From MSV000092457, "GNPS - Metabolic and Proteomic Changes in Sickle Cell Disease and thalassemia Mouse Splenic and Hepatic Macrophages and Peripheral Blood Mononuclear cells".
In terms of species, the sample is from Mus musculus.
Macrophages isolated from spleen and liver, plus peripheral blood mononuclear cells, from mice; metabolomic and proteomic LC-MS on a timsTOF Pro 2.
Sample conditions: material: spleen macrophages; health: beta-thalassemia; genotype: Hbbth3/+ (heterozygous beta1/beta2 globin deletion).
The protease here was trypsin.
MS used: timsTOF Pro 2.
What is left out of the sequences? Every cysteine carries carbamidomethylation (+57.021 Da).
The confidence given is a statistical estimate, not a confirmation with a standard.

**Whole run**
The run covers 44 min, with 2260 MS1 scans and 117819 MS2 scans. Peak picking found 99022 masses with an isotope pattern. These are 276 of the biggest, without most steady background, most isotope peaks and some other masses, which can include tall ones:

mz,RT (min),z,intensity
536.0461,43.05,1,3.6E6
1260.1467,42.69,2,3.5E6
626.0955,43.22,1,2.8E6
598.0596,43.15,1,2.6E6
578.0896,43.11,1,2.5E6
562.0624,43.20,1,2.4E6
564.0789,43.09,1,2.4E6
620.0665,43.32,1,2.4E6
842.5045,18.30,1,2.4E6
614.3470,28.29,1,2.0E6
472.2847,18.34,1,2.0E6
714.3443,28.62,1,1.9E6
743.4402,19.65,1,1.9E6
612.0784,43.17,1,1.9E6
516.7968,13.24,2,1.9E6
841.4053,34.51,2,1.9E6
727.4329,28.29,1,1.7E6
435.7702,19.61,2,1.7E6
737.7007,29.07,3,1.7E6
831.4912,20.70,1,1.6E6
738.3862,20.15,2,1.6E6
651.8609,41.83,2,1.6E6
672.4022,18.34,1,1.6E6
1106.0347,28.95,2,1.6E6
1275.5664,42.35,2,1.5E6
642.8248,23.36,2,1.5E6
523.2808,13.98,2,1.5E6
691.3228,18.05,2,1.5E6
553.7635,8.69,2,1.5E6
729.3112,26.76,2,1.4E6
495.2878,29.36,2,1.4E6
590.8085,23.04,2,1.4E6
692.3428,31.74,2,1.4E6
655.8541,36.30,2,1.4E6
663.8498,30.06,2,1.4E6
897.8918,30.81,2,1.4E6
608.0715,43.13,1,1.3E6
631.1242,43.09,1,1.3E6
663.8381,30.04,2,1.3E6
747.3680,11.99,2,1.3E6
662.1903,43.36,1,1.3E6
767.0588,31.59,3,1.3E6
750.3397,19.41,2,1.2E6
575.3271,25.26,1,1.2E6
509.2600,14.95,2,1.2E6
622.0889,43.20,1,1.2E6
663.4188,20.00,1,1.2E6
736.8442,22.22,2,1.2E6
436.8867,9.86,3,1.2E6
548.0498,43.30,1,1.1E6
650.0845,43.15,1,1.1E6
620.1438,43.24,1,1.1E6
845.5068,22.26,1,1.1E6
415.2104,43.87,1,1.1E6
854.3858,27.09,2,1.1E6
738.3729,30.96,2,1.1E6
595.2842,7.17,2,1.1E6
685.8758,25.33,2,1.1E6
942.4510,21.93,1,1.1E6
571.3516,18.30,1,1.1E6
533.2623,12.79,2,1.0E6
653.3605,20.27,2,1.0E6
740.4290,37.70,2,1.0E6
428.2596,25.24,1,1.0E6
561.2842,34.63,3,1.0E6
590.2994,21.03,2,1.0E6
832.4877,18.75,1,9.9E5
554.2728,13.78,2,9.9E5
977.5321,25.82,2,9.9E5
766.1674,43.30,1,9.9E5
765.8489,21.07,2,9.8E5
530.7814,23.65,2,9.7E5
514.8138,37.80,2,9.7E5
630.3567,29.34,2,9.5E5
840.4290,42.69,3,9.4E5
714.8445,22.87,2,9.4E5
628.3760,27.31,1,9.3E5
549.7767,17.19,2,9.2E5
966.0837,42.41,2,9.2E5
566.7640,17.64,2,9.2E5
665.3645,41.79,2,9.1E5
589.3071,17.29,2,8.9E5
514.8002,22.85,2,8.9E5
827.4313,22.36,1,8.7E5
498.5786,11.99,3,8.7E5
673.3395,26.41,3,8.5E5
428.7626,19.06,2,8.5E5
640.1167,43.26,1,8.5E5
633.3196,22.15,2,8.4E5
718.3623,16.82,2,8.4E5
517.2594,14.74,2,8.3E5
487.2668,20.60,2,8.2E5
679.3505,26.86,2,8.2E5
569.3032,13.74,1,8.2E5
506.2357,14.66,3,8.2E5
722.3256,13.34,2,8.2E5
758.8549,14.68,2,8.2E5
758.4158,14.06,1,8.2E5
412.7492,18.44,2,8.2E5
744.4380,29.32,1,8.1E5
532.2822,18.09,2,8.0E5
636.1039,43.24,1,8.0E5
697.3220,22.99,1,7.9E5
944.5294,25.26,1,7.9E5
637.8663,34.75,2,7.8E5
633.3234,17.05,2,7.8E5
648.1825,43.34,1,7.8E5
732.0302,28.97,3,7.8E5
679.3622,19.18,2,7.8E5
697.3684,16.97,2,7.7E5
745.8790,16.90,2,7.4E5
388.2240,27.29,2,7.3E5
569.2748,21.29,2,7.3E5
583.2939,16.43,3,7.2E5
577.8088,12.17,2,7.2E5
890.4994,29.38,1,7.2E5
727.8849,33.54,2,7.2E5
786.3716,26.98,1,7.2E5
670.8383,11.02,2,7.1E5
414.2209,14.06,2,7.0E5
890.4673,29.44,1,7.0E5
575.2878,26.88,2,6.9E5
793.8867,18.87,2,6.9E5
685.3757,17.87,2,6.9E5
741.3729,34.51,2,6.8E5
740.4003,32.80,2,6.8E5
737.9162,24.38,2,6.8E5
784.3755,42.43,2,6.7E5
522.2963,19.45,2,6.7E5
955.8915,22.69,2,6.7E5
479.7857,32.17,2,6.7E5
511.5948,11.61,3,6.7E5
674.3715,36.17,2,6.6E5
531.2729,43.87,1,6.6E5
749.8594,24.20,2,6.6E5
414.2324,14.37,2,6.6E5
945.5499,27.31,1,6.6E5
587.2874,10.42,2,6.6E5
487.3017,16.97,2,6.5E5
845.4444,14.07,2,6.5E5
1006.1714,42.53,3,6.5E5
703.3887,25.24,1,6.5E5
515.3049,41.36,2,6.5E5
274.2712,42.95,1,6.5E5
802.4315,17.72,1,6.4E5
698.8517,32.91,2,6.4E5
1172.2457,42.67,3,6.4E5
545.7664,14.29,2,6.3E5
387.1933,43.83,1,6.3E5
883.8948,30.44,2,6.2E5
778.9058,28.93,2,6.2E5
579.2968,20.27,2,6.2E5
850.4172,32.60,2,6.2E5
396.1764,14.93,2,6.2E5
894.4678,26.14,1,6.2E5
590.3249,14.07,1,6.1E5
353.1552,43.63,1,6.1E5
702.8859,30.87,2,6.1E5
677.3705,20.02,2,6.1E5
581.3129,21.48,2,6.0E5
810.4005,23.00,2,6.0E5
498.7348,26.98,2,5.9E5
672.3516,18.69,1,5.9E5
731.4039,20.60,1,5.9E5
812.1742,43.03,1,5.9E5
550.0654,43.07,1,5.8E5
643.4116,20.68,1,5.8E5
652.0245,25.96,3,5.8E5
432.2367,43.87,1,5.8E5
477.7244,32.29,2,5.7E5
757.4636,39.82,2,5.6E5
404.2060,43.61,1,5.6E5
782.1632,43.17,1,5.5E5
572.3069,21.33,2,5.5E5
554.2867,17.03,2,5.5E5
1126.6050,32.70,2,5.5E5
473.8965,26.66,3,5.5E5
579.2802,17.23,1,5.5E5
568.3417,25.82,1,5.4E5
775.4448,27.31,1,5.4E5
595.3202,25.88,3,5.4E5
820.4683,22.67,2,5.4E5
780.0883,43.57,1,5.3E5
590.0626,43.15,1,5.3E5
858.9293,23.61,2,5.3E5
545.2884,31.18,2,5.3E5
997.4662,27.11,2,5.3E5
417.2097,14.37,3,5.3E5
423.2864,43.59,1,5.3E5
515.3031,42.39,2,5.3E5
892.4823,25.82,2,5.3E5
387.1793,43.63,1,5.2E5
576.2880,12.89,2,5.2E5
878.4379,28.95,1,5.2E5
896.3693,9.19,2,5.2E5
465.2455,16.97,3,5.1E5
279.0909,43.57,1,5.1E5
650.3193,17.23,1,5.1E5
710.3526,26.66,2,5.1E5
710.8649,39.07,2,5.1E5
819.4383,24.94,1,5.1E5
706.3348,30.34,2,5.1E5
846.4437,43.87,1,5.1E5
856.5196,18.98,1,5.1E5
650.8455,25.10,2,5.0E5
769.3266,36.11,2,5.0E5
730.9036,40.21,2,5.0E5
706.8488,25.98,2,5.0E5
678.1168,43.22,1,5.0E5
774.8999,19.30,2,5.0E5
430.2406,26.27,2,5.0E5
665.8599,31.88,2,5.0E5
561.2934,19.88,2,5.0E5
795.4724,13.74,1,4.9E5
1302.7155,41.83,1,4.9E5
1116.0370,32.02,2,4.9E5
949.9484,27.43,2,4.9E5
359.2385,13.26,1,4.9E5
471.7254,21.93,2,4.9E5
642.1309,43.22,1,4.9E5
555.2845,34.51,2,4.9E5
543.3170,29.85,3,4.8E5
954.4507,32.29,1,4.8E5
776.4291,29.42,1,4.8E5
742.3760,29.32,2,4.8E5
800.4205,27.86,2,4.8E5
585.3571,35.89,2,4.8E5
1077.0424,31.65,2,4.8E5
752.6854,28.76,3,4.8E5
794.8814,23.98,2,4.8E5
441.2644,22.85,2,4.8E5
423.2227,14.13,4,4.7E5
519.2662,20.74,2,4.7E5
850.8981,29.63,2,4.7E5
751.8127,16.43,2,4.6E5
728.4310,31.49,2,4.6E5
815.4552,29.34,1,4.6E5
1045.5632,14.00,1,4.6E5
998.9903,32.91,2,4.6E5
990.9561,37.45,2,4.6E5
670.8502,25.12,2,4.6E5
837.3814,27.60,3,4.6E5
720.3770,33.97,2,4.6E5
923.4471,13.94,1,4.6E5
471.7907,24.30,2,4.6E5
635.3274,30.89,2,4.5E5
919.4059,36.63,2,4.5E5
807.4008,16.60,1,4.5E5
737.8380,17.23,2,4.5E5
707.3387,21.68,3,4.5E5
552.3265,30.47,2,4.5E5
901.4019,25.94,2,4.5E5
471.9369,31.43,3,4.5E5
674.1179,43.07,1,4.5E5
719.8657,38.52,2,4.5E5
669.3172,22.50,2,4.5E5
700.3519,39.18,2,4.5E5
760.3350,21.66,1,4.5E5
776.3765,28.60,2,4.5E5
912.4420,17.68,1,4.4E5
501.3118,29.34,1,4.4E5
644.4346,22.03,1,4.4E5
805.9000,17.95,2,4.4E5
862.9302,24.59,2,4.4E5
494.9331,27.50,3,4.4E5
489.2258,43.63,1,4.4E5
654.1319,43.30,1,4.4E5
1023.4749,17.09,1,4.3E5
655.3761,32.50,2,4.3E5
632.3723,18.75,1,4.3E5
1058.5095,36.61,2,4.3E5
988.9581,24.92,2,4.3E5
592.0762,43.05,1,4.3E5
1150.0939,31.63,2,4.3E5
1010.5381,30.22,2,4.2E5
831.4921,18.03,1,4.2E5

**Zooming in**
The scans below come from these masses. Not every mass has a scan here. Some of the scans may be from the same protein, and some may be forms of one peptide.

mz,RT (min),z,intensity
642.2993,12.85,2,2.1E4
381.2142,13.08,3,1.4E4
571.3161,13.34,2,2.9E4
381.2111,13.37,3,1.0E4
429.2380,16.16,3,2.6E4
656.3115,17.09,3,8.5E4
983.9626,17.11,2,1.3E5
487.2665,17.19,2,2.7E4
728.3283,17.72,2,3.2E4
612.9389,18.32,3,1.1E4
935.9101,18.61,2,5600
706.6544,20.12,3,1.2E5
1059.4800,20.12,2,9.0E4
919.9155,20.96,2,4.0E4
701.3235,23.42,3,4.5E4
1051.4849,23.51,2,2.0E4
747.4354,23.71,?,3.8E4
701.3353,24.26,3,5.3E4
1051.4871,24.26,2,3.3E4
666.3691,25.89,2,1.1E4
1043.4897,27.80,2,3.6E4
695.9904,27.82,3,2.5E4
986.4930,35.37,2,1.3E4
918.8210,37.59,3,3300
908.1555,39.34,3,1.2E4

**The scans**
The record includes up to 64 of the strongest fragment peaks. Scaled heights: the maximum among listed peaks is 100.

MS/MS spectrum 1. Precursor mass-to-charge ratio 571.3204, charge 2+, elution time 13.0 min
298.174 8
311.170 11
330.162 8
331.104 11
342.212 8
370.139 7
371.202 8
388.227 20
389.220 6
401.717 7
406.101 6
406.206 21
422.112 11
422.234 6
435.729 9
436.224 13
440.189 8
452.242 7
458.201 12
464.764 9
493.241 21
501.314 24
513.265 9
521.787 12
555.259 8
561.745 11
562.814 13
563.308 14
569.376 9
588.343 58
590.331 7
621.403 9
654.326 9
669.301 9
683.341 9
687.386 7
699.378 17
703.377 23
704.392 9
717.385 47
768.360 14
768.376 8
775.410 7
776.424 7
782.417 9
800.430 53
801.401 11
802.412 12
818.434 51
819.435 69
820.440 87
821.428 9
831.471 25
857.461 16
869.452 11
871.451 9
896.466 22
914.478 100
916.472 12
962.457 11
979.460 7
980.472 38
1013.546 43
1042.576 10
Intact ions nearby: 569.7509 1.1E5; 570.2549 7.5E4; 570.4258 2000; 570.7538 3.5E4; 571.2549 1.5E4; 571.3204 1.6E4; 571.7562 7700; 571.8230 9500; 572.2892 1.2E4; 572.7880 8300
Hits:
#1 KVGGPPLSCVK | high, 99%
Matched peaks: 298.174 = internal PLS | 311.170 = internal VGGP | 342.212 = b4 | 406.206 = y3 | 422.234 = b5-NH3 | 493.241 = y4 | 555.259 = internal PPLSC | 562.814 = precursor-NH3 2+ | 654.326 = internal PPLSCV | 703.377 = y6 | 782.417 = y7-H2O | 800.430 = y7 | 857.461 = y8 | 896.466 = b9 | 914.478 = y9 | 1013.546 = y10
Probably mixed in: CCTESLVNR (2+), giving 388.227 = y3 | 422.112 = b3 | 501.314 = y4 | 588.343 = y5 | 717.385 = y6 | 818.434 = y7

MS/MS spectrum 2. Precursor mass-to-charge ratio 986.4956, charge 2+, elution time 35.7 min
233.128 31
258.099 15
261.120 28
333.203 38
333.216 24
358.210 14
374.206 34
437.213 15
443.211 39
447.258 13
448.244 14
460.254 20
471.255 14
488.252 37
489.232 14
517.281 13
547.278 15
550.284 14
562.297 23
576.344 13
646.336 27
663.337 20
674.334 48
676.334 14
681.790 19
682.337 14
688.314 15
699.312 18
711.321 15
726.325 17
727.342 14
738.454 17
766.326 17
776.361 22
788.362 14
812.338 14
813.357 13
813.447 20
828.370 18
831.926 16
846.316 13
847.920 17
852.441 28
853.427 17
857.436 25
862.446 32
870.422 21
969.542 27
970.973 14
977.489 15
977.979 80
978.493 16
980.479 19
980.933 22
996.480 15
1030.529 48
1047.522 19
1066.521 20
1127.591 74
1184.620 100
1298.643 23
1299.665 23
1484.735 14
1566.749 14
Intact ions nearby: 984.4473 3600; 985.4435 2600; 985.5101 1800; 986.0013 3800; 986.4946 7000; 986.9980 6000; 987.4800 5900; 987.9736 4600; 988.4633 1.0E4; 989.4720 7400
Hits:
#1 PYLNWNGPPASLEEAVSK | high, 99%
Matched peaks: 233.128 = a2 | 261.120 = b2 | 333.216 = y3 | 374.206 = b3 | 443.211 = internal LEEA | 460.254 = a4 | 488.252 = b4 | 646.336 = a5 | 674.334 = b5 | 788.362 = b6 | 828.370 = b7-NH3 | 847.920 = y16-NH3 2+ | 862.446 = y8 | 977.489 = precursor-H2O 2+ | 977.979 = precursor-NH3 2+ | 1030.529 = y10 | 1127.591 = y11 | 1184.620 = y12 | 1298.643 = y13 | 1484.735 = y14

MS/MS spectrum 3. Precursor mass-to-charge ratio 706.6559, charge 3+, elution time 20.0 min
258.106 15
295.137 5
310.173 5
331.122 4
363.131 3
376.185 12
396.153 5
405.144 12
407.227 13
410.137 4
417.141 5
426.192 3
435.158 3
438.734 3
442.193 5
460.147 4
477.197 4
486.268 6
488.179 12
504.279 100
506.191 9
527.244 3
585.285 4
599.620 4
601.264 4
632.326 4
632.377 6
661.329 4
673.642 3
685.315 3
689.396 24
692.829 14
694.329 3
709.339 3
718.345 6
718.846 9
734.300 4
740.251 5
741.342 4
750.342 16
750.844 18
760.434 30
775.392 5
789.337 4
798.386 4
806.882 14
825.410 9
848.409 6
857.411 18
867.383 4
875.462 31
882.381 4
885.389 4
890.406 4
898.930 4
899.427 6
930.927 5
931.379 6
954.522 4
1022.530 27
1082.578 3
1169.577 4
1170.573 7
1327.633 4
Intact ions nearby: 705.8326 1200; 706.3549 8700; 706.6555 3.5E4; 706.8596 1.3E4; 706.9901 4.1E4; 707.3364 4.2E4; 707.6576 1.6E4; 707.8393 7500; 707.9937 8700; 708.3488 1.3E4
Hits:
#1 ADAM[Oxidation]TLDGGTM[Oxidation]FDAGKPPYK | high, 99%
Matched peaks: 258.106 = b3 | 310.173 = y2 | 331.122 = internal DGGT | 363.131 = internal GGTM[Oxidation] | 405.144 = b4 | 407.227 = y3 | 410.137 = internal M[Oxidation]FD | 442.193 = b5-CH4SO | 477.197 = internal M[Oxidation]TLD | 486.268 = y4-H2O | 488.179 = b5-H2O | 504.279 = y4 | 506.191 = b5 | 585.285 = y10 2+ | 601.264 = b6-H2O | 632.377 = y5 | 689.396 = y6 | 692.829 = y13 2+ | 718.345 = y14-CH4SO 2+ | 718.846 = y14-CH4SO 2+ isotope | 734.300 = b7 | 741.342 = y14-H2O 2+ | 750.342 = y14 2+ | 750.844 = y14 2+ isotope | 760.434 = y7 | 806.882 = y15 2+ | 825.410 = y16-CH4SO 2+ | 848.409 = y16-H2O 2+ | 857.411 = y16 2+ | 875.462 = y8 | 885.389 = b10-CH4SO | 898.930 = y17-CH4SO 2+ | 899.427 = y17-CH4SO 2+ isotope | 930.927 = y17 2+ | 931.379 = b10-H2O | 1022.530 = y9 | 1169.577 = y10 | 1327.633 = y12

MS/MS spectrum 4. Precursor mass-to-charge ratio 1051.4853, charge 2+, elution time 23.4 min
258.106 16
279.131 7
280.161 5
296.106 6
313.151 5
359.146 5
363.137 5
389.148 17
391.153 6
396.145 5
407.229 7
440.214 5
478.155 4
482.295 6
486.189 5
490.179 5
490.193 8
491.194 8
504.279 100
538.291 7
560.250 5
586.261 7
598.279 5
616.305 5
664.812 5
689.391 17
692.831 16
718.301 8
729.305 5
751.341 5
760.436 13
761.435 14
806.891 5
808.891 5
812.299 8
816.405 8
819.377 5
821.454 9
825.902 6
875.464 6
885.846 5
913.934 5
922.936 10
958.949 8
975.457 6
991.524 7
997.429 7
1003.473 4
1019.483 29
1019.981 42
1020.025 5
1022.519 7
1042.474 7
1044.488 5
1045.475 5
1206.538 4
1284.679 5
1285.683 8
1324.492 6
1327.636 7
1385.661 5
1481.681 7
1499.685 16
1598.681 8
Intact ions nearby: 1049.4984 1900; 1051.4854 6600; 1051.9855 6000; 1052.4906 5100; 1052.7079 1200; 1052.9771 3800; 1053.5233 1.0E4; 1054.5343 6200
Compared with scan 3, the neutral mass is about 15.99 Da lighter. Recurring here: that scan's y4, y6, y7, y8, y9, y12, y13 2+ and y15 2+. Shifted by that mass, divided by the ion's charge: scan 3's b4 to 389.148, b5 to 490.193, b7 to 718.301, y17 2+ to 922.936.
Hits:
#1 ADAMTLDGGTM[Oxidation]FDAGKPPYK | high, 99%
Matched peaks: 258.106 = b3 | 389.148 = b4 | 407.229 = y3 | 490.193 = b5 | 504.279 = y4 | 689.391 = y6 | 692.831 = y13 2+ | 718.301 = b7 | 760.436 = y7 | 806.891 = y15 2+ | 875.464 = y8 | 913.934 = y17-H2O 2+ | 922.936 = y17 2+ | 1019.483 = precursor-CH4SO 2+ | 1019.981 = precursor-CH4SO 2+ isotope | 1022.519 = y9 | 1042.474 = precursor-H2O 2+ | 1327.636 = y12 | 1481.681 = y14-H2O | 1499.685 = y14 | 1598.681 = b16

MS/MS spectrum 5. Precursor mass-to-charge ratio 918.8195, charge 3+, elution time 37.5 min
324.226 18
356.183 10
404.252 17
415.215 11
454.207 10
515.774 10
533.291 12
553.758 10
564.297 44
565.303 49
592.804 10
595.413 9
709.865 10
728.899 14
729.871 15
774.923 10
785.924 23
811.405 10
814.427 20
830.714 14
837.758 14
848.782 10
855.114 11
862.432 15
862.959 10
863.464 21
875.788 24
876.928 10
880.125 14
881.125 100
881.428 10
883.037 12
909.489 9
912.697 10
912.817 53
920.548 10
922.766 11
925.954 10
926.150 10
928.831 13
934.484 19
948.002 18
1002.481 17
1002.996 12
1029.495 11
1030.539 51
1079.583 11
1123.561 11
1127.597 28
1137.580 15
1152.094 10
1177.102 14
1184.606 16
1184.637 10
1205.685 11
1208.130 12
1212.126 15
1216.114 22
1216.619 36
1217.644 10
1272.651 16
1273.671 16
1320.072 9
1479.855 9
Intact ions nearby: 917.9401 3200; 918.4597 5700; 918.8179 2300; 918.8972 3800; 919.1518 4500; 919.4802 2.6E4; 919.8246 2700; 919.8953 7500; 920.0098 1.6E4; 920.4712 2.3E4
Hits:
#1 IPIGTLRPYLNW[Dioxidation]NGPPASLEEAVSK | very low, 35%
#2 another sequence or form | medium, 65%
Matched peaks: 324.226 = b3 | 404.252 = y4 | 515.774 = y10 2+ | 533.291 = y5 | 564.297 = y11 2+ | 592.804 = y12 2+ | 728.899 = b12 2+ | 785.924 = b13 2+ | 814.427 = b14 2+ | 862.959 = b15 2+ | 881.125 = y24 3+ | 912.817 = precursor-H2O 3+ | 1002.481 = y18 2+ | 1030.539 = y10 | 1127.597 = y11 | 1184.606 = y12 | 1216.114 = y22 2+ | 1216.619 = y22 2+ isotope | 1272.651 = y23 2+

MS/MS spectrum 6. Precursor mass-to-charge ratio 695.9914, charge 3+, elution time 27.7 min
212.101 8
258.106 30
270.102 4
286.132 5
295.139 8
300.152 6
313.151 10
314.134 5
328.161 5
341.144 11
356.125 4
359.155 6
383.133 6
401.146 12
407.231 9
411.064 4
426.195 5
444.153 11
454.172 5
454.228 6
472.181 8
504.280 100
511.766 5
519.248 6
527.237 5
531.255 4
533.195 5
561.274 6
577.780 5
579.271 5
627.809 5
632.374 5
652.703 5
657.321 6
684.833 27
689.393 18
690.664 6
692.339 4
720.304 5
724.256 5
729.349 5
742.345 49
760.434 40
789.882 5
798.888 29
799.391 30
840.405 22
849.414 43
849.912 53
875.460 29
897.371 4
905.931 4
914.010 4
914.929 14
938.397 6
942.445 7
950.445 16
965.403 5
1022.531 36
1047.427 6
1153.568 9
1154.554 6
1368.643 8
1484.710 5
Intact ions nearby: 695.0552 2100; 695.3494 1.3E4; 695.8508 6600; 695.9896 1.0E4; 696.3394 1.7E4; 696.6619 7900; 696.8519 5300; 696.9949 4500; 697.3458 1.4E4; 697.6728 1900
Relative to scan 4, the neutral mass is about 16.00 Da lighter. Recurring here: scan 4's b3, y3, y4, y6, y7, y8 and y9. Moved by the same mass, divided by the ion's charge: that scan's y13 2+ to 684.833, y15 2+ to 798.888, y17 2+ to 914.929.
Hits:
#1 ADAMTLDGGTMFDAGKPPYK | high, 99%
Matched peaks: 258.106 = b3 | 407.231 = y3 | 472.181 = b5-H2O | 504.280 = y4 | 511.766 = y9 2+ | 627.809 = y11 2+ | 632.374 = y5 | 684.833 = y13 2+ | 689.393 = y6 | 742.345 = y14 2+ | 760.434 = y7 | 789.882 = y15-H2O 2+ | 798.888 = y15 2+ | 799.391 = y15 2+ isotope | 840.405 = y16-H2O 2+ | 849.414 = y16 2+ | 849.912 = y16 2+ isotope | 875.460 = y8 | 905.931 = y17-H2O 2+ | 914.929 = y17 2+ | 950.445 = y18 2+ | 1022.531 = y9 | 1153.568 = y10 | 1368.643 = y13

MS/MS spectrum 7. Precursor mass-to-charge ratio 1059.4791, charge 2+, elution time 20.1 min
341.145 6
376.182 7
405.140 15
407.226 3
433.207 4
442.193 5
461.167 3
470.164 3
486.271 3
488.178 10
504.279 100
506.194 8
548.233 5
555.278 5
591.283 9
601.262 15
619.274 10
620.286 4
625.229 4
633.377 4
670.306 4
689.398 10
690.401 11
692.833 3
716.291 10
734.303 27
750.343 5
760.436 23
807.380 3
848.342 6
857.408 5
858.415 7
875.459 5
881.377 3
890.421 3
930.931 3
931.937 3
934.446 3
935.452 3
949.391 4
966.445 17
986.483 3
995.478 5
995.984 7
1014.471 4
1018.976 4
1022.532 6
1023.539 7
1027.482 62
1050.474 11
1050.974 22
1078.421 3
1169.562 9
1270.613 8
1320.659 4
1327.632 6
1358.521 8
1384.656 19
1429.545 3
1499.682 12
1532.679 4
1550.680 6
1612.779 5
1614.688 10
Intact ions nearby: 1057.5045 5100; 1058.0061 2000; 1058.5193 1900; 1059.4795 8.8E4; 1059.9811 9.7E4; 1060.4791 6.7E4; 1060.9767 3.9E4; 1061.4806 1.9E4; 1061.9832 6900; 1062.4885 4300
The same neutral mass as scan 3, in a different charge state and at about the same time. The peaks in common include scan 3's y8, y9, y10, y12, y13 2+, y14 2+, y16 2+ and y17 2+.
Hits:
#1 ADAM[Oxidation]TLDGGTM[Oxidation]FDAGKPPYK | high, 99%
Matched peaks: 341.145 = b4-CH4SO | 405.140 = b4 | 407.226 = y3 | 433.207 = internal AM[Oxidation]TL | 442.193 = b5-CH4SO | 486.271 = y4-H2O | 488.178 = b5-H2O | 504.279 = y4 | 506.194 = b5 | 555.278 = b6-CH4SO | 591.283 = a6 | 601.262 = b6-H2O | 619.274 = b6 | 670.306 = b7-CH4SO | 689.398 = y6 | 692.833 = y13 2+ | 716.291 = b7-H2O | 734.303 = b7 | 750.343 = y14 2+ | 760.436 = y7 | 848.342 = b9 | 857.408 = y16 2+ | 875.459 = y8 | 930.931 = y17 2+ | 934.446 = y18-CH4SO 2+ | 949.391 = b10 | 966.445 = y18 2+ | 1022.532 = y9 | 1023.539 = y9 isotope | 1027.482 = precursor-CH4SO 2+ | 1050.474 = precursor-H2O 2+ | 1050.974 = precursor-NH3 2+ | 1078.421 = b11-H2O | 1169.562 = y10 | 1270.613 = y11 | 1320.659 = y13-CH4SO | 1327.632 = y12 | 1358.521 = b13 | 1384.656 = y13 | 1429.545 = b14 | 1499.682 = y14 | 1550.680 = b16-CH4SO | 1612.779 = y15 | 1614.688 = b16

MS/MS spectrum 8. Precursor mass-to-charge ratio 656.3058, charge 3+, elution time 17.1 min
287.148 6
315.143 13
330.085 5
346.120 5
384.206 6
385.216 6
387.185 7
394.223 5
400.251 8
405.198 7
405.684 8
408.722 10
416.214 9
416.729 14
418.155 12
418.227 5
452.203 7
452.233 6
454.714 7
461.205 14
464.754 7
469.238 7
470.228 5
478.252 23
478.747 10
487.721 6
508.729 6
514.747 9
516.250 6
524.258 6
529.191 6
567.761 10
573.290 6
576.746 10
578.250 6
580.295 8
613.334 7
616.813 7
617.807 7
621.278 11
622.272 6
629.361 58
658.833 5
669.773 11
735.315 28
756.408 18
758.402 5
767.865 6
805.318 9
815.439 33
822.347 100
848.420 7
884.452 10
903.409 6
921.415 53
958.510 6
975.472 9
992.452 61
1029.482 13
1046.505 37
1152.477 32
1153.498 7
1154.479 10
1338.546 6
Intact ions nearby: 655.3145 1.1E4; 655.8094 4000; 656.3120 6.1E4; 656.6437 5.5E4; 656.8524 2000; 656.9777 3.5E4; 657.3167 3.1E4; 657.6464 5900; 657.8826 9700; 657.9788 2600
Hits:
#1 KATTVQWCAVSNSEEEK | high, 99%
Matched peaks: 287.148 = internal QW-CO | 315.143 = internal QW | 387.185 = y3-H2O | 405.198 = y3 | 418.155 = internal WCA | 452.203 = y8-H2O 2+ | 461.205 = y8 2+ | 487.721 = y9-H2O 2+ | 514.747 = b9-H2O 2+ | 573.290 = b10 2+ | 576.746 = y10 2+ | 616.813 = b11 2+ | 621.278 = y5 | 629.361 = b6 | 735.315 = y6 | 805.318 = y7-NH3 | 815.439 = b7 | 822.347 = y7 | 903.409 = y8-H2O | 921.415 = y8 | 975.472 = b8 | 992.452 = y9 | 1029.482 = b9-NH3 | 1046.505 = b9 | 1152.477 = y10 | 1338.546 = y11

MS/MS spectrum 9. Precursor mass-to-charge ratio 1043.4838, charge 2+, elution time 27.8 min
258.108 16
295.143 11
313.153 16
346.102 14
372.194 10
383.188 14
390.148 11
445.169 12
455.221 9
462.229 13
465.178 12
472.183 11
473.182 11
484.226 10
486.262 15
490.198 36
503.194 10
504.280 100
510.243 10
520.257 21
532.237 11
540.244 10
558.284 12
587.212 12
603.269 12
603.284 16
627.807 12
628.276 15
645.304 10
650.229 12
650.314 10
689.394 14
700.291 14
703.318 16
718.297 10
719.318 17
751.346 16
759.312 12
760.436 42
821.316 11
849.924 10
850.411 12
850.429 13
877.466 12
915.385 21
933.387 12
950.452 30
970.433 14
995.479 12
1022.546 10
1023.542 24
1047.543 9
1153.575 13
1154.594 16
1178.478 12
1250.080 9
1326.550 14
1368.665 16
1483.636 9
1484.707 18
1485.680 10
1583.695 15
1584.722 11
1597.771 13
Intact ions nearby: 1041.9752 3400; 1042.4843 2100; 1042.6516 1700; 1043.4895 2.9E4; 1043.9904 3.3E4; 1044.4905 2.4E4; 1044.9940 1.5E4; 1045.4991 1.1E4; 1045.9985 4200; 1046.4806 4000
Same neutral mass as scan 6, in a different charge state and at about the same time. Recurring here: scan 6's y4, y6, y7, y9, y10, y11 2+, y13 and y18 2+.
Hits:
#1 ADAMTLDGGTMFDAGKPPYK | high, 99%
Matched peaks: 258.108 = b3 | 465.178 = internal MFDA | 472.183 = b5-H2O | 490.198 = b5 | 504.280 = y4 | 603.284 = b6 | 627.807 = y11 2+ | 689.394 = y6 | 700.291 = b7-H2O | 718.297 = b7 | 760.436 = y7 | 915.385 = b10-H2O | 933.387 = b10 | 950.452 = y18 2+ | 970.433 = b19 2+ | 1022.546 = y9 | 1153.575 = y10 | 1326.550 = b13 | 1368.665 = y13

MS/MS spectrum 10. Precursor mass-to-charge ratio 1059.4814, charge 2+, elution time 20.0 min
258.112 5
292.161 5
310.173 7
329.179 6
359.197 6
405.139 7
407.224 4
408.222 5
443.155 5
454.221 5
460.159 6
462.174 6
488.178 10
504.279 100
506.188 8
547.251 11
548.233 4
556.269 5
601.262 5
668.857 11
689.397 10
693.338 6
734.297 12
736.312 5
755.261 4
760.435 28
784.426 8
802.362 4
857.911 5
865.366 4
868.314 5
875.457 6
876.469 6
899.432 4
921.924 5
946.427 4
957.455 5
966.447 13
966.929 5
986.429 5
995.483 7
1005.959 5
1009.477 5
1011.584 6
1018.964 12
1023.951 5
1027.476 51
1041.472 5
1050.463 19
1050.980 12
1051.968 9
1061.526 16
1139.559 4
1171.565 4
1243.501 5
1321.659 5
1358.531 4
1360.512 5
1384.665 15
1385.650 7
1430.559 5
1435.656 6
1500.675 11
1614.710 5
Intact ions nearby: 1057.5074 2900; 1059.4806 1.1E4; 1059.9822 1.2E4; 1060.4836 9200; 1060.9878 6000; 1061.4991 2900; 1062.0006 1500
Same neutral mass as scan 3, at another charge and at about the same time. The peaks in common include that scan's b5, b7, y2, y3, y4, y6, y7 and y8.
Hits:
#1 ADAM[Oxidation]TLDGGTM[Oxidation]FDAGKPPYK | high, 99%
Matched peaks: 258.112 = b3 | 310.173 = y2 | 405.139 = b4 | 407.224 = y3 | 488.178 = b5-H2O | 504.279 = y4 | 506.188 = b5 | 601.262 = b6-H2O | 689.397 = y6 | 734.297 = b7 | 760.435 = y7 | 875.457 = y8 | 876.469 = y8 isotope | 921.924 = y17-H2O 2+ | 957.455 = y18-H2O 2+ | 966.447 = y18 2+ | 986.429 = b19 2+ | 1023.951 = y19 2+ | 1027.476 = precursor-CH4SO 2+ | 1050.463 = precursor-H2O 2+ | 1050.980 = precursor-NH3 2+ | 1243.501 = b12 | 1358.531 = b13 | 1384.665 = y13

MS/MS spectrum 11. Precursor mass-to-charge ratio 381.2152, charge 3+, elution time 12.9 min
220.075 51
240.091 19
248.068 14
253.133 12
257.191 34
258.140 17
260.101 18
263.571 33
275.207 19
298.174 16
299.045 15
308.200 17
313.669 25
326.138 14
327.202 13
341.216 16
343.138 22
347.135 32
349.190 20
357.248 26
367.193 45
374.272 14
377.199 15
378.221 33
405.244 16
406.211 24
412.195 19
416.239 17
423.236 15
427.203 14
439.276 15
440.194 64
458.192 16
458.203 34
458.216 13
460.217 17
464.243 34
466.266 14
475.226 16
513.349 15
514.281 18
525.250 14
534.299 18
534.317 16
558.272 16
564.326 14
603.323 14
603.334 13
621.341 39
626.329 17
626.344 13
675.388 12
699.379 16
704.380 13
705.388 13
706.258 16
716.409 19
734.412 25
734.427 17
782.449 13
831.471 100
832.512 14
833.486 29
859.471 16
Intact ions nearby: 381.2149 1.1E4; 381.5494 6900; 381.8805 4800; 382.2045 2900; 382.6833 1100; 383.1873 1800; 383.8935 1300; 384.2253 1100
Hits:
#1 VGGPPLSCVKK | high, 99%
Matched peaks: 275.207 = y2 | 298.174 = internal PLS | 347.135 = internal SCV | 357.248 = y3-NH3 | 374.272 = y3 | 416.239 = y7 2+ | 458.203 = internal PLSC | 460.217 = internal LSCV | 534.299 = y4 | 603.323 = y5-H2O | 621.341 = y5 | 716.409 = y6-H2O | 734.427 = y6 | 831.471 = y7

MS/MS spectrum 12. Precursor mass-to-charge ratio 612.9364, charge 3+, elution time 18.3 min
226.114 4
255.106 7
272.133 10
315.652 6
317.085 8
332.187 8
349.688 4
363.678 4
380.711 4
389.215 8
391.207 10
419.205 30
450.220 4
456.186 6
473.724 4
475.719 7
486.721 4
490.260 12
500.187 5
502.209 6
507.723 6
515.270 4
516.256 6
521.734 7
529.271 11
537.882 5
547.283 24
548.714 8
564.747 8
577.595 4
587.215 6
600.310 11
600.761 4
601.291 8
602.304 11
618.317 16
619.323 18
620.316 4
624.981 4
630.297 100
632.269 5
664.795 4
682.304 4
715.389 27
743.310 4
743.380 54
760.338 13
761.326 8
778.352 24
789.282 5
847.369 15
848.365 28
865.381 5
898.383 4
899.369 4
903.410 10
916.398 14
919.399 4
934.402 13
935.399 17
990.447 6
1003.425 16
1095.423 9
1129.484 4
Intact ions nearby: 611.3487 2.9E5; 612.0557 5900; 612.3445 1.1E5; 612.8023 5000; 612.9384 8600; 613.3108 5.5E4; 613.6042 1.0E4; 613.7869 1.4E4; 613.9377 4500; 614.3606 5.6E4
Hits:
#1 DRFPNLCS[Dehydrated]SCAGTGANK | low, 45%
#2 DRFPNLCSS[Dehydrated]CAGTGANK | low, 40%
The site of the modification is ambiguous.
Matched peaks (best match): 255.106 = b2-NH3 | 272.133 = b2 | 315.652 = b5 2+ | 332.187 = y3 | 363.678 = b6-NH3 2+ | 389.215 = y4 | 391.207 = a3 | 419.205 = b3 | 486.721 = b8 2+ | 490.260 = y5 | 515.270 = internal RFPN | 516.256 = b4 | 529.271 = y6-H2O | 547.283 = y6 | 600.310 = y7-H2O | 601.291 = y7-NH3 | 602.304 = a5 | 618.317 = y7 | 630.297 = b5 | 715.389 = a6 | 743.380 = b6 | 760.338 = y8-H2O | 761.326 = y8-NH3 | 778.352 = y8 | 847.369 = y9-H2O | 848.365 = y9-NH3 | 865.381 = y9 | 903.410 = b7 | 916.398 = y10-H2O | 934.402 = y10

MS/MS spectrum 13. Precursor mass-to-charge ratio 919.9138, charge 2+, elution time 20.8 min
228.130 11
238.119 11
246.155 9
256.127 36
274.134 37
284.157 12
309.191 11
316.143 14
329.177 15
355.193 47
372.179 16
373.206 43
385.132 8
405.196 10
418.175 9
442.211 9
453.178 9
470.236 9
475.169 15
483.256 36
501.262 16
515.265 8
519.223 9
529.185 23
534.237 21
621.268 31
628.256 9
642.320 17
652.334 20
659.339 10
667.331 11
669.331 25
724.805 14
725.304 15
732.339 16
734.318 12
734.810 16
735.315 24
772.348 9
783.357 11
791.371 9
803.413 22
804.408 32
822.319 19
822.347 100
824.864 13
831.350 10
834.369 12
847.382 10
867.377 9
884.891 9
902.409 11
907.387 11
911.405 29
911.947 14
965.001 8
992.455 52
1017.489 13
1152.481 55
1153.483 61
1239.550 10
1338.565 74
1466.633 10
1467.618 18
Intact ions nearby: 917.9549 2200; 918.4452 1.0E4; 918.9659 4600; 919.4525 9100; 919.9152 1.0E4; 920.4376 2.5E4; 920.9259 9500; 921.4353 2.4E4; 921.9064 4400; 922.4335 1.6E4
Compared with scan 8, the neutral mass is about 128.08 Da lighter. Shared peaks include that scan's y3, y5, y6, y7, y9, y10 and y11. Moved by the same mass: that scan's b8 to 847.382 (b7 here).
Hits:
#1 ATTVQWCAVSNSEEEK | high, 99%
Matched peaks: 256.127 = b3-H2O | 355.193 = b4-H2O | 373.206 = b4 | 405.196 = y3 | 418.175 = internal CAVS | 475.169 = internal SEEE | 483.256 = b5-H2O | 501.262 = b5 | 534.237 = y4 | 621.268 = y5 | 669.331 = b6-H2O | 724.805 = y12-H2O 2+ | 725.304 = y12-NH3 2+ | 735.315 = y6 | 783.357 = y13 2+ | 822.347 = y7 | 824.864 = y14-H2O 2+ | 847.382 = b7 | 911.405 = precursor-NH3 2+ | 992.455 = y9 | 1017.489 = b9 | 1152.481 = y10 | 1153.483 = y10 isotope | 1338.565 = y11 | 1466.633 = y12

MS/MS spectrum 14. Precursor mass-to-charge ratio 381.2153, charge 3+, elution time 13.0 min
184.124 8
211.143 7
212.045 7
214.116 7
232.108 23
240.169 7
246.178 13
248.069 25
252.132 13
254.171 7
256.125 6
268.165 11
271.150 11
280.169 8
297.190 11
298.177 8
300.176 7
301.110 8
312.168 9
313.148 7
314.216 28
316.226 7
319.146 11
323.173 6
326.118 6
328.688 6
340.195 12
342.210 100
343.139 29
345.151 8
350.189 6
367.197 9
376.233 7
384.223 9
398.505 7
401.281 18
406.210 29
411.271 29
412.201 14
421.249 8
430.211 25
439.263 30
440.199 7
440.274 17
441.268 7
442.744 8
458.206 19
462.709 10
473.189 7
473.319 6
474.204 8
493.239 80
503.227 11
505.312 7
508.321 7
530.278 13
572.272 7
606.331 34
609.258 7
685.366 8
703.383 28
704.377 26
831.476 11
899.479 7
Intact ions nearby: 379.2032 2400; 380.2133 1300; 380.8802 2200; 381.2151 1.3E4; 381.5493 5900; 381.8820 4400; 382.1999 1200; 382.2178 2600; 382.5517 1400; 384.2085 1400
Same neutral mass as scan 1, at another charge and at about the same time. Shared peaks include that scan's b4, y3, y4 and y6.
Hits:
#1 KVGGPPLSCVK | high, 99%
Matched peaks: 211.143 = b2-NH3 | 214.116 = internal VGG | 246.178 = y2 | 252.132 = internal GPP | 268.165 = b3-NH3 | 314.216 = a4 | 342.210 = b4 | 406.210 = y3 | 411.271 = a5 | 421.249 = b5-H2O | 439.263 = b5 | 458.206 = internal PLSC | 493.239 = y4 | 606.331 = y5 | 685.366 = y6-H2O | 703.383 = y6

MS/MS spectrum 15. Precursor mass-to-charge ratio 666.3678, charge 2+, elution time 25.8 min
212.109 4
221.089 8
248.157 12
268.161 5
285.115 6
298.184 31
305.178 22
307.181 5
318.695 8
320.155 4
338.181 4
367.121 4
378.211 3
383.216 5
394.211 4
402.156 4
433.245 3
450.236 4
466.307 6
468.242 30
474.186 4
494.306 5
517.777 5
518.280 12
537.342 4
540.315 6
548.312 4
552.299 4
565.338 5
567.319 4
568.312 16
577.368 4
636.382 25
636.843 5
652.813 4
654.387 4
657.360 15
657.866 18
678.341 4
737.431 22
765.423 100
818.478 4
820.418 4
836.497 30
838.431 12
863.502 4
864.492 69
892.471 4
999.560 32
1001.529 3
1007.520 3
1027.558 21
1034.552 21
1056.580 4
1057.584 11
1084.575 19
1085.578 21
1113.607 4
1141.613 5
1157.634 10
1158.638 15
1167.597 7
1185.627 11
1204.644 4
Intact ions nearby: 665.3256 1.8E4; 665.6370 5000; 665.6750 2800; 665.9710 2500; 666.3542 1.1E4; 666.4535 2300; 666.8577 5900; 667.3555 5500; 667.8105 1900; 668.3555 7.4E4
Hits:
#1 [Formyl]-LRPVAAEVYGTK | fairly high, 85%
#2 another sequence or form | very low, 15%
Matched peaks: 248.157 = y2 | 298.184 = b2 | 305.178 = y3 | 318.695 = b6 2+ | 378.211 = b3-NH3 | 383.216 = b7 2+ | 450.236 = y4-H2O | 468.242 = y4 | 494.306 = b4 | 517.777 = y10 2+ | 548.312 = b5-NH3 | 565.338 = b5 | 567.319 = y5 | 636.382 = b6 | 657.360 = precursor-H2O 2+ | 657.866 = precursor-NH3 2+ | 678.341 = y6-H2O | 737.431 = a7 | 765.423 = b7 | 820.418 = y8-H2O | 836.497 = a8 | 838.431 = y8 | 864.492 = b8 | 999.560 = a9 | 1027.558 = b9 | 1034.552 = y10 | 1056.580 = a10 | 1084.575 = b10 | 1085.578 = b10 isotope | 1157.634 = a11 | 1167.597 = b11-H2O | 1185.627 = b11

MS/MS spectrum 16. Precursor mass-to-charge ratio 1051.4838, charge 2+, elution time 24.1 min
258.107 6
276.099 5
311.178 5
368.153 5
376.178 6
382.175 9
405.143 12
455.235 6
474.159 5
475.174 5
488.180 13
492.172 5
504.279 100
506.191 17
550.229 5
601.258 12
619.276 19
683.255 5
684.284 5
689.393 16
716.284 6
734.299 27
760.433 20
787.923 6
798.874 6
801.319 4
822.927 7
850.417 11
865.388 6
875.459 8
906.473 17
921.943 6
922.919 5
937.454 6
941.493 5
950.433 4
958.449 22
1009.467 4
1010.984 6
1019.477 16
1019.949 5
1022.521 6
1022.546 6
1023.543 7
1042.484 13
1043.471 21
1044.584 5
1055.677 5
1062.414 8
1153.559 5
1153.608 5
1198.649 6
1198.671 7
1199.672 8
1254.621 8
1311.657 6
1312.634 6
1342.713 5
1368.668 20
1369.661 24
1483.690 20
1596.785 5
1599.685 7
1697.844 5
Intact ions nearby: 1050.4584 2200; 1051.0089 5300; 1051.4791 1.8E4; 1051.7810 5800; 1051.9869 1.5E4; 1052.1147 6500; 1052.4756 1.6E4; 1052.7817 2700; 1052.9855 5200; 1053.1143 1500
The same precursor as scan 4. A modification may sit on another residue here, which would move the fragments between the two sites. Recurring here: that scan's b3, y4, y6, y7, y8, y9 and y17 2+.
Hits:
#1 ADAM[Oxidation]TLDGGTMFDAGKPPYK | high, 99%
Matched peaks: 258.107 = b3 | 405.143 = b4 | 488.180 = b5-H2O | 504.279 = y4 | 506.191 = b5 | 601.258 = b6-H2O | 619.276 = b6 | 689.393 = y6 | 716.284 = b7-H2O | 734.299 = b7 | 760.433 = y7 | 875.459 = y8 | 922.919 = y17 2+ | 958.449 = y18 2+ | 1019.477 = precursor-CH4SO 2+ | 1022.521 = y9 | 1042.484 = precursor-H2O 2+ | 1062.414 = b11-H2O | 1153.559 = y10 | 1254.621 = y11 | 1311.657 = y12 | 1368.668 = y13 | 1369.661 = y13 isotope | 1483.690 = y14 | 1596.785 = y15 | 1697.844 = y16

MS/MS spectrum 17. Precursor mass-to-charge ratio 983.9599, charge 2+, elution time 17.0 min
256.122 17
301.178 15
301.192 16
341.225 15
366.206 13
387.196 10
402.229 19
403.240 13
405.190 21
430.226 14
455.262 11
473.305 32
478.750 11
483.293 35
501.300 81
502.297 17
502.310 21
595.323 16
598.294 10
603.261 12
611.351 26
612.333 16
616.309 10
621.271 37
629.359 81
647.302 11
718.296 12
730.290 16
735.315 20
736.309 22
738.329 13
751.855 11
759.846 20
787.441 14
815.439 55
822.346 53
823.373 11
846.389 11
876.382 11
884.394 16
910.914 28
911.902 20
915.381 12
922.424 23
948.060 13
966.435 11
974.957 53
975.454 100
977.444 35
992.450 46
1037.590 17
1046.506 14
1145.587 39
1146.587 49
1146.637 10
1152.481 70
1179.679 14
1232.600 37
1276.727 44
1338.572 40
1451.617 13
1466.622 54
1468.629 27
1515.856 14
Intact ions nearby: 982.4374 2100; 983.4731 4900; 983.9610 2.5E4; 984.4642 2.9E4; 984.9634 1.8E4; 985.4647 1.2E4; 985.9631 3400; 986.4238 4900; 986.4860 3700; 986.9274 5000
Same neutral mass as scan 8, at another charge and at about the same time. The peaks in common include that scan's b8, b9, y5, y6, y7, y9, y10 and y11.
Hits:
#1 KATTVQWCAVSNSEEEK | high, 99%
Matched peaks: 301.192 = b3 | 402.229 = b4 | 430.226 = internal TTVQ | 473.305 = a5 | 483.293 = b5-H2O | 501.300 = b5 | 603.261 = y5-H2O | 611.351 = b6-H2O | 612.333 = b6-NH3 | 621.271 = y5 | 629.359 = b6 | 718.296 = y6-NH3 | 735.315 = y6 | 787.441 = a7 | 815.439 = b7 | 822.346 = y7 | 846.389 = b15 2+ | 884.394 = y15 2+ | 910.914 = b16 2+ | 974.957 = precursor-H2O 2+ | 975.454 = b8 | 992.450 = y9 | 1046.506 = b9 | 1145.587 = b10 | 1146.587 = b10 isotope | 1152.481 = y10 | 1232.600 = b11 | 1338.572 = y11 | 1466.622 = y12

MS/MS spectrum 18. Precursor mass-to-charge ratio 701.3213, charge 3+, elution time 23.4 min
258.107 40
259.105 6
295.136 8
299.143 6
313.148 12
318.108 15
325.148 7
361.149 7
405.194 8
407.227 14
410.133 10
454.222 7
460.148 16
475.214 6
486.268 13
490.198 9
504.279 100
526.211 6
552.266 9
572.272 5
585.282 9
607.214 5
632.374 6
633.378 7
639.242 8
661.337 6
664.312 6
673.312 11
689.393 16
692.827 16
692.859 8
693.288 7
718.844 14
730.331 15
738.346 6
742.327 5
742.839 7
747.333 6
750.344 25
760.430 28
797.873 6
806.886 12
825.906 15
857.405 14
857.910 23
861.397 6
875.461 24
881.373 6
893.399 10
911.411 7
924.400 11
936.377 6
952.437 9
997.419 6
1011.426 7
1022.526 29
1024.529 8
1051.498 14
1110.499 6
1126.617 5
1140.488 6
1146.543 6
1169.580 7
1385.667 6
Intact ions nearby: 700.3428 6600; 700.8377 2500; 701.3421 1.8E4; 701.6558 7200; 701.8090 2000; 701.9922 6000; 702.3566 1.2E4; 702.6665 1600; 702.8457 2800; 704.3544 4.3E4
Same neutral mass as scan 16, at another charge. A modification may sit on another residue here, which would move the fragments between the two sites. Shared peaks include scan 16's b3, y4, y6, y7, y8 and y9.
Hits:
#1 ADAMTLDGGTM[Oxidation]FDAGKPPYK | high, 99%
Matched peaks: 258.107 = b3 | 318.108 = internal DAM | 407.227 = y3 | 410.133 = internal M[Oxidation]FD | 486.268 = y4-H2O | 490.198 = b5 | 504.279 = y4 | 585.282 = y10 2+ | 632.374 = y5 | 664.312 = y12 2+ | 689.393 = y6 | 692.827 = y13 2+ | 750.344 = y14 2+ | 760.430 = y7 | 797.873 = y15-H2O 2+ | 806.886 = y15 2+ | 857.405 = y16 2+ | 857.910 = y16 2+ isotope | 875.461 = y8 | 1022.526 = y9

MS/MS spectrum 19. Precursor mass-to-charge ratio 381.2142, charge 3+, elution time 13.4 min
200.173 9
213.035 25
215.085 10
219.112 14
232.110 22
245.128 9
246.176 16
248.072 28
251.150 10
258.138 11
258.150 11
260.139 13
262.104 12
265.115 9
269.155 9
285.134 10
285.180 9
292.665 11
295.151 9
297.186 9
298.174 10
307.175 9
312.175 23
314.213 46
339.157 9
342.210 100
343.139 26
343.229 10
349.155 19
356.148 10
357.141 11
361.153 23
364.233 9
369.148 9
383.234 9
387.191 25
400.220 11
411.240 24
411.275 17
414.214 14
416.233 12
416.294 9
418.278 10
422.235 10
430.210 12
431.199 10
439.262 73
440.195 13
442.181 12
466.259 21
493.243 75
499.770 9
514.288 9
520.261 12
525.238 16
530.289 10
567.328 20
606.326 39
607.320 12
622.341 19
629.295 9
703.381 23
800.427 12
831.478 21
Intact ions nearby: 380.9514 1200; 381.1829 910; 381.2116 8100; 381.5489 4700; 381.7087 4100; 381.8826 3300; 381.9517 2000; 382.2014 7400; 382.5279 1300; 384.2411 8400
The same precursor as scan 14 and at about the same time. Shared peaks include scan 14's b4, b5, y2, y4, y5 and y6.
Hits:
#1 KVGGPPLSCVK | fairly high, 90%
Matched peaks: 200.173 = a2 | 246.176 = y2 | 295.151 = y5-NH3 2+ | 298.174 = internal PLS | 342.210 = b4 | 343.139 = internal LSC-H2O | 361.153 = internal LSC | 422.235 = b5-NH3 | 439.262 = b5 | 493.243 = y4 | 606.326 = y5 | 703.381 = y6 | 800.427 = y7

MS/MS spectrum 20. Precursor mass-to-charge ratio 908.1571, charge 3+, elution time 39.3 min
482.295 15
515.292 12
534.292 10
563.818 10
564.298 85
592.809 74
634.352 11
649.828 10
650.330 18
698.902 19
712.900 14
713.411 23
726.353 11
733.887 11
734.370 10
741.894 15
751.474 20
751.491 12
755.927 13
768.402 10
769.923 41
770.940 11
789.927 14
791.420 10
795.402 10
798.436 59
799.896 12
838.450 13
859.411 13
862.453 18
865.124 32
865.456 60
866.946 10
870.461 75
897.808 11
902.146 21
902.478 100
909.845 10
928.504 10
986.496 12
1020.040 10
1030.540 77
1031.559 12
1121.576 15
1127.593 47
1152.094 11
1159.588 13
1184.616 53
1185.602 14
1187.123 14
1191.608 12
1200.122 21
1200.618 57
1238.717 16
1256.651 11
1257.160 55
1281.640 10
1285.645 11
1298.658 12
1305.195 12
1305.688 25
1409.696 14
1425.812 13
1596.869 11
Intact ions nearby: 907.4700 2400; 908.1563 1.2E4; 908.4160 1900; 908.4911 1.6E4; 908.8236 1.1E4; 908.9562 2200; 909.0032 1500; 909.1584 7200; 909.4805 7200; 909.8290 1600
Compared with scan 2, this peptide measures about 750.47 Da heavier. Shared peaks include that scan's y8, y10, y11, y12 and y13. Shifted by that mass: scan 2's b4 to 1238.717 (b11 here).
Hits:
#1 IPIGTLRPYLNWNGPPASLEEAVSK | high, 99%
Matched peaks: 482.295 = b5 | 515.292 = y5-H2O | 564.298 = y11 2+ | 592.809 = y12 2+ | 649.828 = y13 2+ | 712.900 = b12 2+ | 734.370 = y14-NH3 2+ | 751.474 = b7 | 769.923 = b13 2+ | 789.927 = b14-NH3 2+ | 798.436 = b14 2+ | 799.896 = y15 2+ | 838.450 = b15-NH3 2+ | 862.453 = y8 | 870.461 = y24 3+ | 902.146 = precursor-H2O 3+ | 902.478 = precursor-NH3 3+ | 986.496 = y18 2+ | 1030.540 = y10 | 1127.593 = y11 | 1184.616 = y12 | 1187.123 = b22-NH3 2+ | 1191.608 = y22-NH3 2+ | 1200.122 = y22 2+ | 1200.618 = y22 2+ isotope | 1238.717 = b11 | 1256.651 = y23 2+ | 1281.640 = y13-NH3 | 1298.658 = y13 | 1305.195 = y24 2+ | 1305.688 = y24 2+ isotope

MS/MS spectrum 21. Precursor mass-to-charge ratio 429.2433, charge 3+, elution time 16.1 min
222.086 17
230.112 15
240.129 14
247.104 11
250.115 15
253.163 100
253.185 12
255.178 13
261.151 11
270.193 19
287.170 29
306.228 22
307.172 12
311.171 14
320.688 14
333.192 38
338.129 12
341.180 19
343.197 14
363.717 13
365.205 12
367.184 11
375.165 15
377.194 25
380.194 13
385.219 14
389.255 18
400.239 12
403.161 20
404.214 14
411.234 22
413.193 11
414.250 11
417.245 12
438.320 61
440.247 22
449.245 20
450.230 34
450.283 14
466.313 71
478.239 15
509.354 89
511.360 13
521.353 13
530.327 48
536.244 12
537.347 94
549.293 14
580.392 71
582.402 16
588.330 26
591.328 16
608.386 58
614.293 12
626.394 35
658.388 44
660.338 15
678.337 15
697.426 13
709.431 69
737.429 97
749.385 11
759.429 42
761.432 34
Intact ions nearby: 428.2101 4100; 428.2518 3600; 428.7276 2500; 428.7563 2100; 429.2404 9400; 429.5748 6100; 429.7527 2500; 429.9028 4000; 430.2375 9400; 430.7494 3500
Hits:
#1 LRPVAAEVYGT[Dehydrated]K | fairly high, 85%
#2 another sequence or form | very low, 15%
Matched peaks: 253.163 = b2-NH3 | 270.193 = b2 | 287.170 = y3 | 438.320 = a4 | 450.230 = y4 | 466.313 = b4 | 509.354 = a5 | 537.347 = b5 | 549.293 = y5 | 580.392 = a6 | 608.386 = b6 | 660.338 = y6-H2O | 678.337 = y6 | 709.431 = a7 | 737.429 = b7 | 749.385 = y7

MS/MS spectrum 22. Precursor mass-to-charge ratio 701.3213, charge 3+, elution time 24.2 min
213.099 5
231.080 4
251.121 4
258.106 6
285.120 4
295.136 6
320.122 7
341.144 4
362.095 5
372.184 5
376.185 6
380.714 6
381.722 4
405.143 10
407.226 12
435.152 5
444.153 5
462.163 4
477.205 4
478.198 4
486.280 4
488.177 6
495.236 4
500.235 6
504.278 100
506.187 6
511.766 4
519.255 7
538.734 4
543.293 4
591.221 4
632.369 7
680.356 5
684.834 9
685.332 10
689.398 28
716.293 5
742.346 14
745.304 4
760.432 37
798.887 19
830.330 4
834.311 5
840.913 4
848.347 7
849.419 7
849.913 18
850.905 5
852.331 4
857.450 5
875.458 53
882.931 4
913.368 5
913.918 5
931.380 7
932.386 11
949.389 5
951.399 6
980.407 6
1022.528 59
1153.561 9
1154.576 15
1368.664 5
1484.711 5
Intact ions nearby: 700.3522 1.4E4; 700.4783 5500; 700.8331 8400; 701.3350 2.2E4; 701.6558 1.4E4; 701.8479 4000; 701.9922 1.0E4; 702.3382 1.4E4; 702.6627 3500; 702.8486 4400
Same precursor as scan 18. A modification may sit on another residue here, which would move the fragments between the two sites. The peaks in common include scan 18's b3, y3, y4, y5, y6, y7, y8 and y9.
Hits:
#1 ADAM[Oxidation]TLDGGTMFDAGKPPYK | high, 99%
Matched peaks: 258.106 = b3 | 341.144 = b4-CH4SO | 372.184 = internal DAGK | 380.714 = y7 2+ | 405.143 = b4 | 407.226 = y3 | 435.152 = internal DAM[Oxidation]T | 478.198 = a5 | 488.177 = b5-H2O | 504.278 = y4 | 506.187 = b5 | 511.766 = y9 2+ | 632.369 = y5 | 684.834 = y13 2+ | 685.332 = y13 2+ isotope | 689.398 = y6 | 716.293 = b7-H2O | 742.346 = y14 2+ | 760.432 = y7 | 798.887 = y15 2+ | 830.330 = b9-H2O | 840.913 = y16-NH3 2+ | 848.347 = b9 | 849.419 = y16 2+ | 857.450 = y8-H2O | 875.458 = y8 | 913.918 = y17-H2O 2+ | 931.380 = b10-H2O | 949.389 = b10 | 1022.528 = y9 | 1153.561 = y10 | 1368.664 = y13

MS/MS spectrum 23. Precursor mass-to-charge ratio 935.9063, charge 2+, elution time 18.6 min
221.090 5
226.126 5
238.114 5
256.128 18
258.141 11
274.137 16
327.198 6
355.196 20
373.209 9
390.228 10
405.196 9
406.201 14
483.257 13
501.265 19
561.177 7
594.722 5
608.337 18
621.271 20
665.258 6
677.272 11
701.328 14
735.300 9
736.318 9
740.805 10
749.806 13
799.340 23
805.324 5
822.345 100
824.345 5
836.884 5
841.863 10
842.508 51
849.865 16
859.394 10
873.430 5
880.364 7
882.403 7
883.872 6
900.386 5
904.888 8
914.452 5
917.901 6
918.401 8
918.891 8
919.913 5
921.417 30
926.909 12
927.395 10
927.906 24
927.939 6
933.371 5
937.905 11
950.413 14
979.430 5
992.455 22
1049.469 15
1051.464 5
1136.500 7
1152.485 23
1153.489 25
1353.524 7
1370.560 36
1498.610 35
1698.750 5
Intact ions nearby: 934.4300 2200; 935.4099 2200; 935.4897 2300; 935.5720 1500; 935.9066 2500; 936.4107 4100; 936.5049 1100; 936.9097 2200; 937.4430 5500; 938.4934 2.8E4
Against scan 13, this peptide measures about 31.98 Da heavier. Recurring here: that scan's b4, b5, y3, y5, y7, y9 and y10. Shifted by that mass, divided by the ion's charge: that scan's b9 to 1049.469, y11 to 1370.560, y12 to 1498.610, y13 2+ to 799.340.
Hits:
#1 ATTVQW[Dioxidation]CAVSNSEEEK | fairly high, 90%
Matched peaks: 256.128 = b3-H2O | 258.141 = y2-H2O | 274.137 = b3 | 355.196 = b4-H2O | 373.209 = b4 | 405.196 = y3 | 483.257 = b5-H2O | 501.265 = b5 | 621.271 = y5 | 677.272 = y11-NH3 2+ | 701.328 = b6-H2O | 740.805 = y12-H2O 2+ | 749.806 = y12 2+ | 799.340 = y13 2+ | 805.324 = y7-NH3 | 822.345 = y7 | 849.865 = y14 2+ | 900.386 = y15 2+ | 921.417 = y8 | 926.909 = precursor-H2O 2+ | 927.395 = precursor-NH3 2+ | 933.371 = b8-NH3 | 950.413 = b8 | 992.455 = y9 | 1049.469 = b9 | 1136.500 = b10 | 1152.485 = y10 | 1153.489 = y10 isotope | 1353.524 = y11-NH3 | 1370.560 = y11 | 1498.610 = y12 | 1698.750 = y14

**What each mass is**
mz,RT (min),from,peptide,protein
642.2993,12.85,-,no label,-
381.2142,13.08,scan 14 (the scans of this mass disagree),KVGGPPLSCVK,Ltf
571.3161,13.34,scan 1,KVGGPPLSCVK,Ltf
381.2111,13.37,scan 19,KVGGPPLSCVK,Ltf
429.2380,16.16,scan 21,LRPVAAEVYGT[Dehydrated]K,Ltf
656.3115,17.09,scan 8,KATTVQWCAVSNSEEEK,Ltf
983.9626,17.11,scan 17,KATTVQWCAVSNSEEEK,Ltf
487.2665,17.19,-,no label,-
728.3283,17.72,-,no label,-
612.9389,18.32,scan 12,DRFPNLCS[Dehydrated]SCAGTGANK (site uncertain),Ltf
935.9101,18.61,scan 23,ATTVQW[Dioxidation]CAVSNSEEEK,Ltf
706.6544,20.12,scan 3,ADAM[Oxidation]TLDGGTM[Oxidation]FDAGKPPYK,Ltf
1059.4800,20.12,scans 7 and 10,ADAM[Oxidation]TLDGGTM[Oxidation]FDAGKPPYK,Ltf
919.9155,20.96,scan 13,ATTVQWCAVSNSEEEK,Ltf
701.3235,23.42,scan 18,ADAMTLDGGTM[Oxidation]FDAGKPPYK,Ltf
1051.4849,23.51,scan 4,ADAMTLDGGTM[Oxidation]FDAGKPPYK,Ltf
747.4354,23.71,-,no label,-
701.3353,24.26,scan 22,ADAM[Oxidation]TLDGGTMFDAGKPPYK,Ltf
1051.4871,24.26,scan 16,ADAM[Oxidation]TLDGGTMFDAGKPPYK,Ltf
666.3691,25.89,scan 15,[Formyl]-LRPVAAEVYGTK,Ltf
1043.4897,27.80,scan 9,ADAMTLDGGTMFDAGKPPYK,Ltf
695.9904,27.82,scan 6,ADAMTLDGGTMFDAGKPPYK,Ltf
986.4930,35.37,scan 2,PYLNWNGPPASLEEAVSK,Ltf
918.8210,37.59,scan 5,IPIGTLRPYLNW[Dioxidation]NGPPASLEEAVSK (only a guess),"Ltf, if the peptide is right"
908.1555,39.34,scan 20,IPIGTLRPYLNWNGPPASLEEAVSK,Ltf

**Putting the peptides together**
- Scans 1, 2, 3, 4, 6, 7, 8, 9, 10, 11, 12, 13, 14, 15, 16, 17, 18, 19, 20, 21, 22 and 23: 9 peptides of Lactotransferrin (Ltf, P08071). These scans cover residues 20-36, 46-57, 72-103, 145-169 and 182-198 of its 707 residues. Scan 5 may belong here too.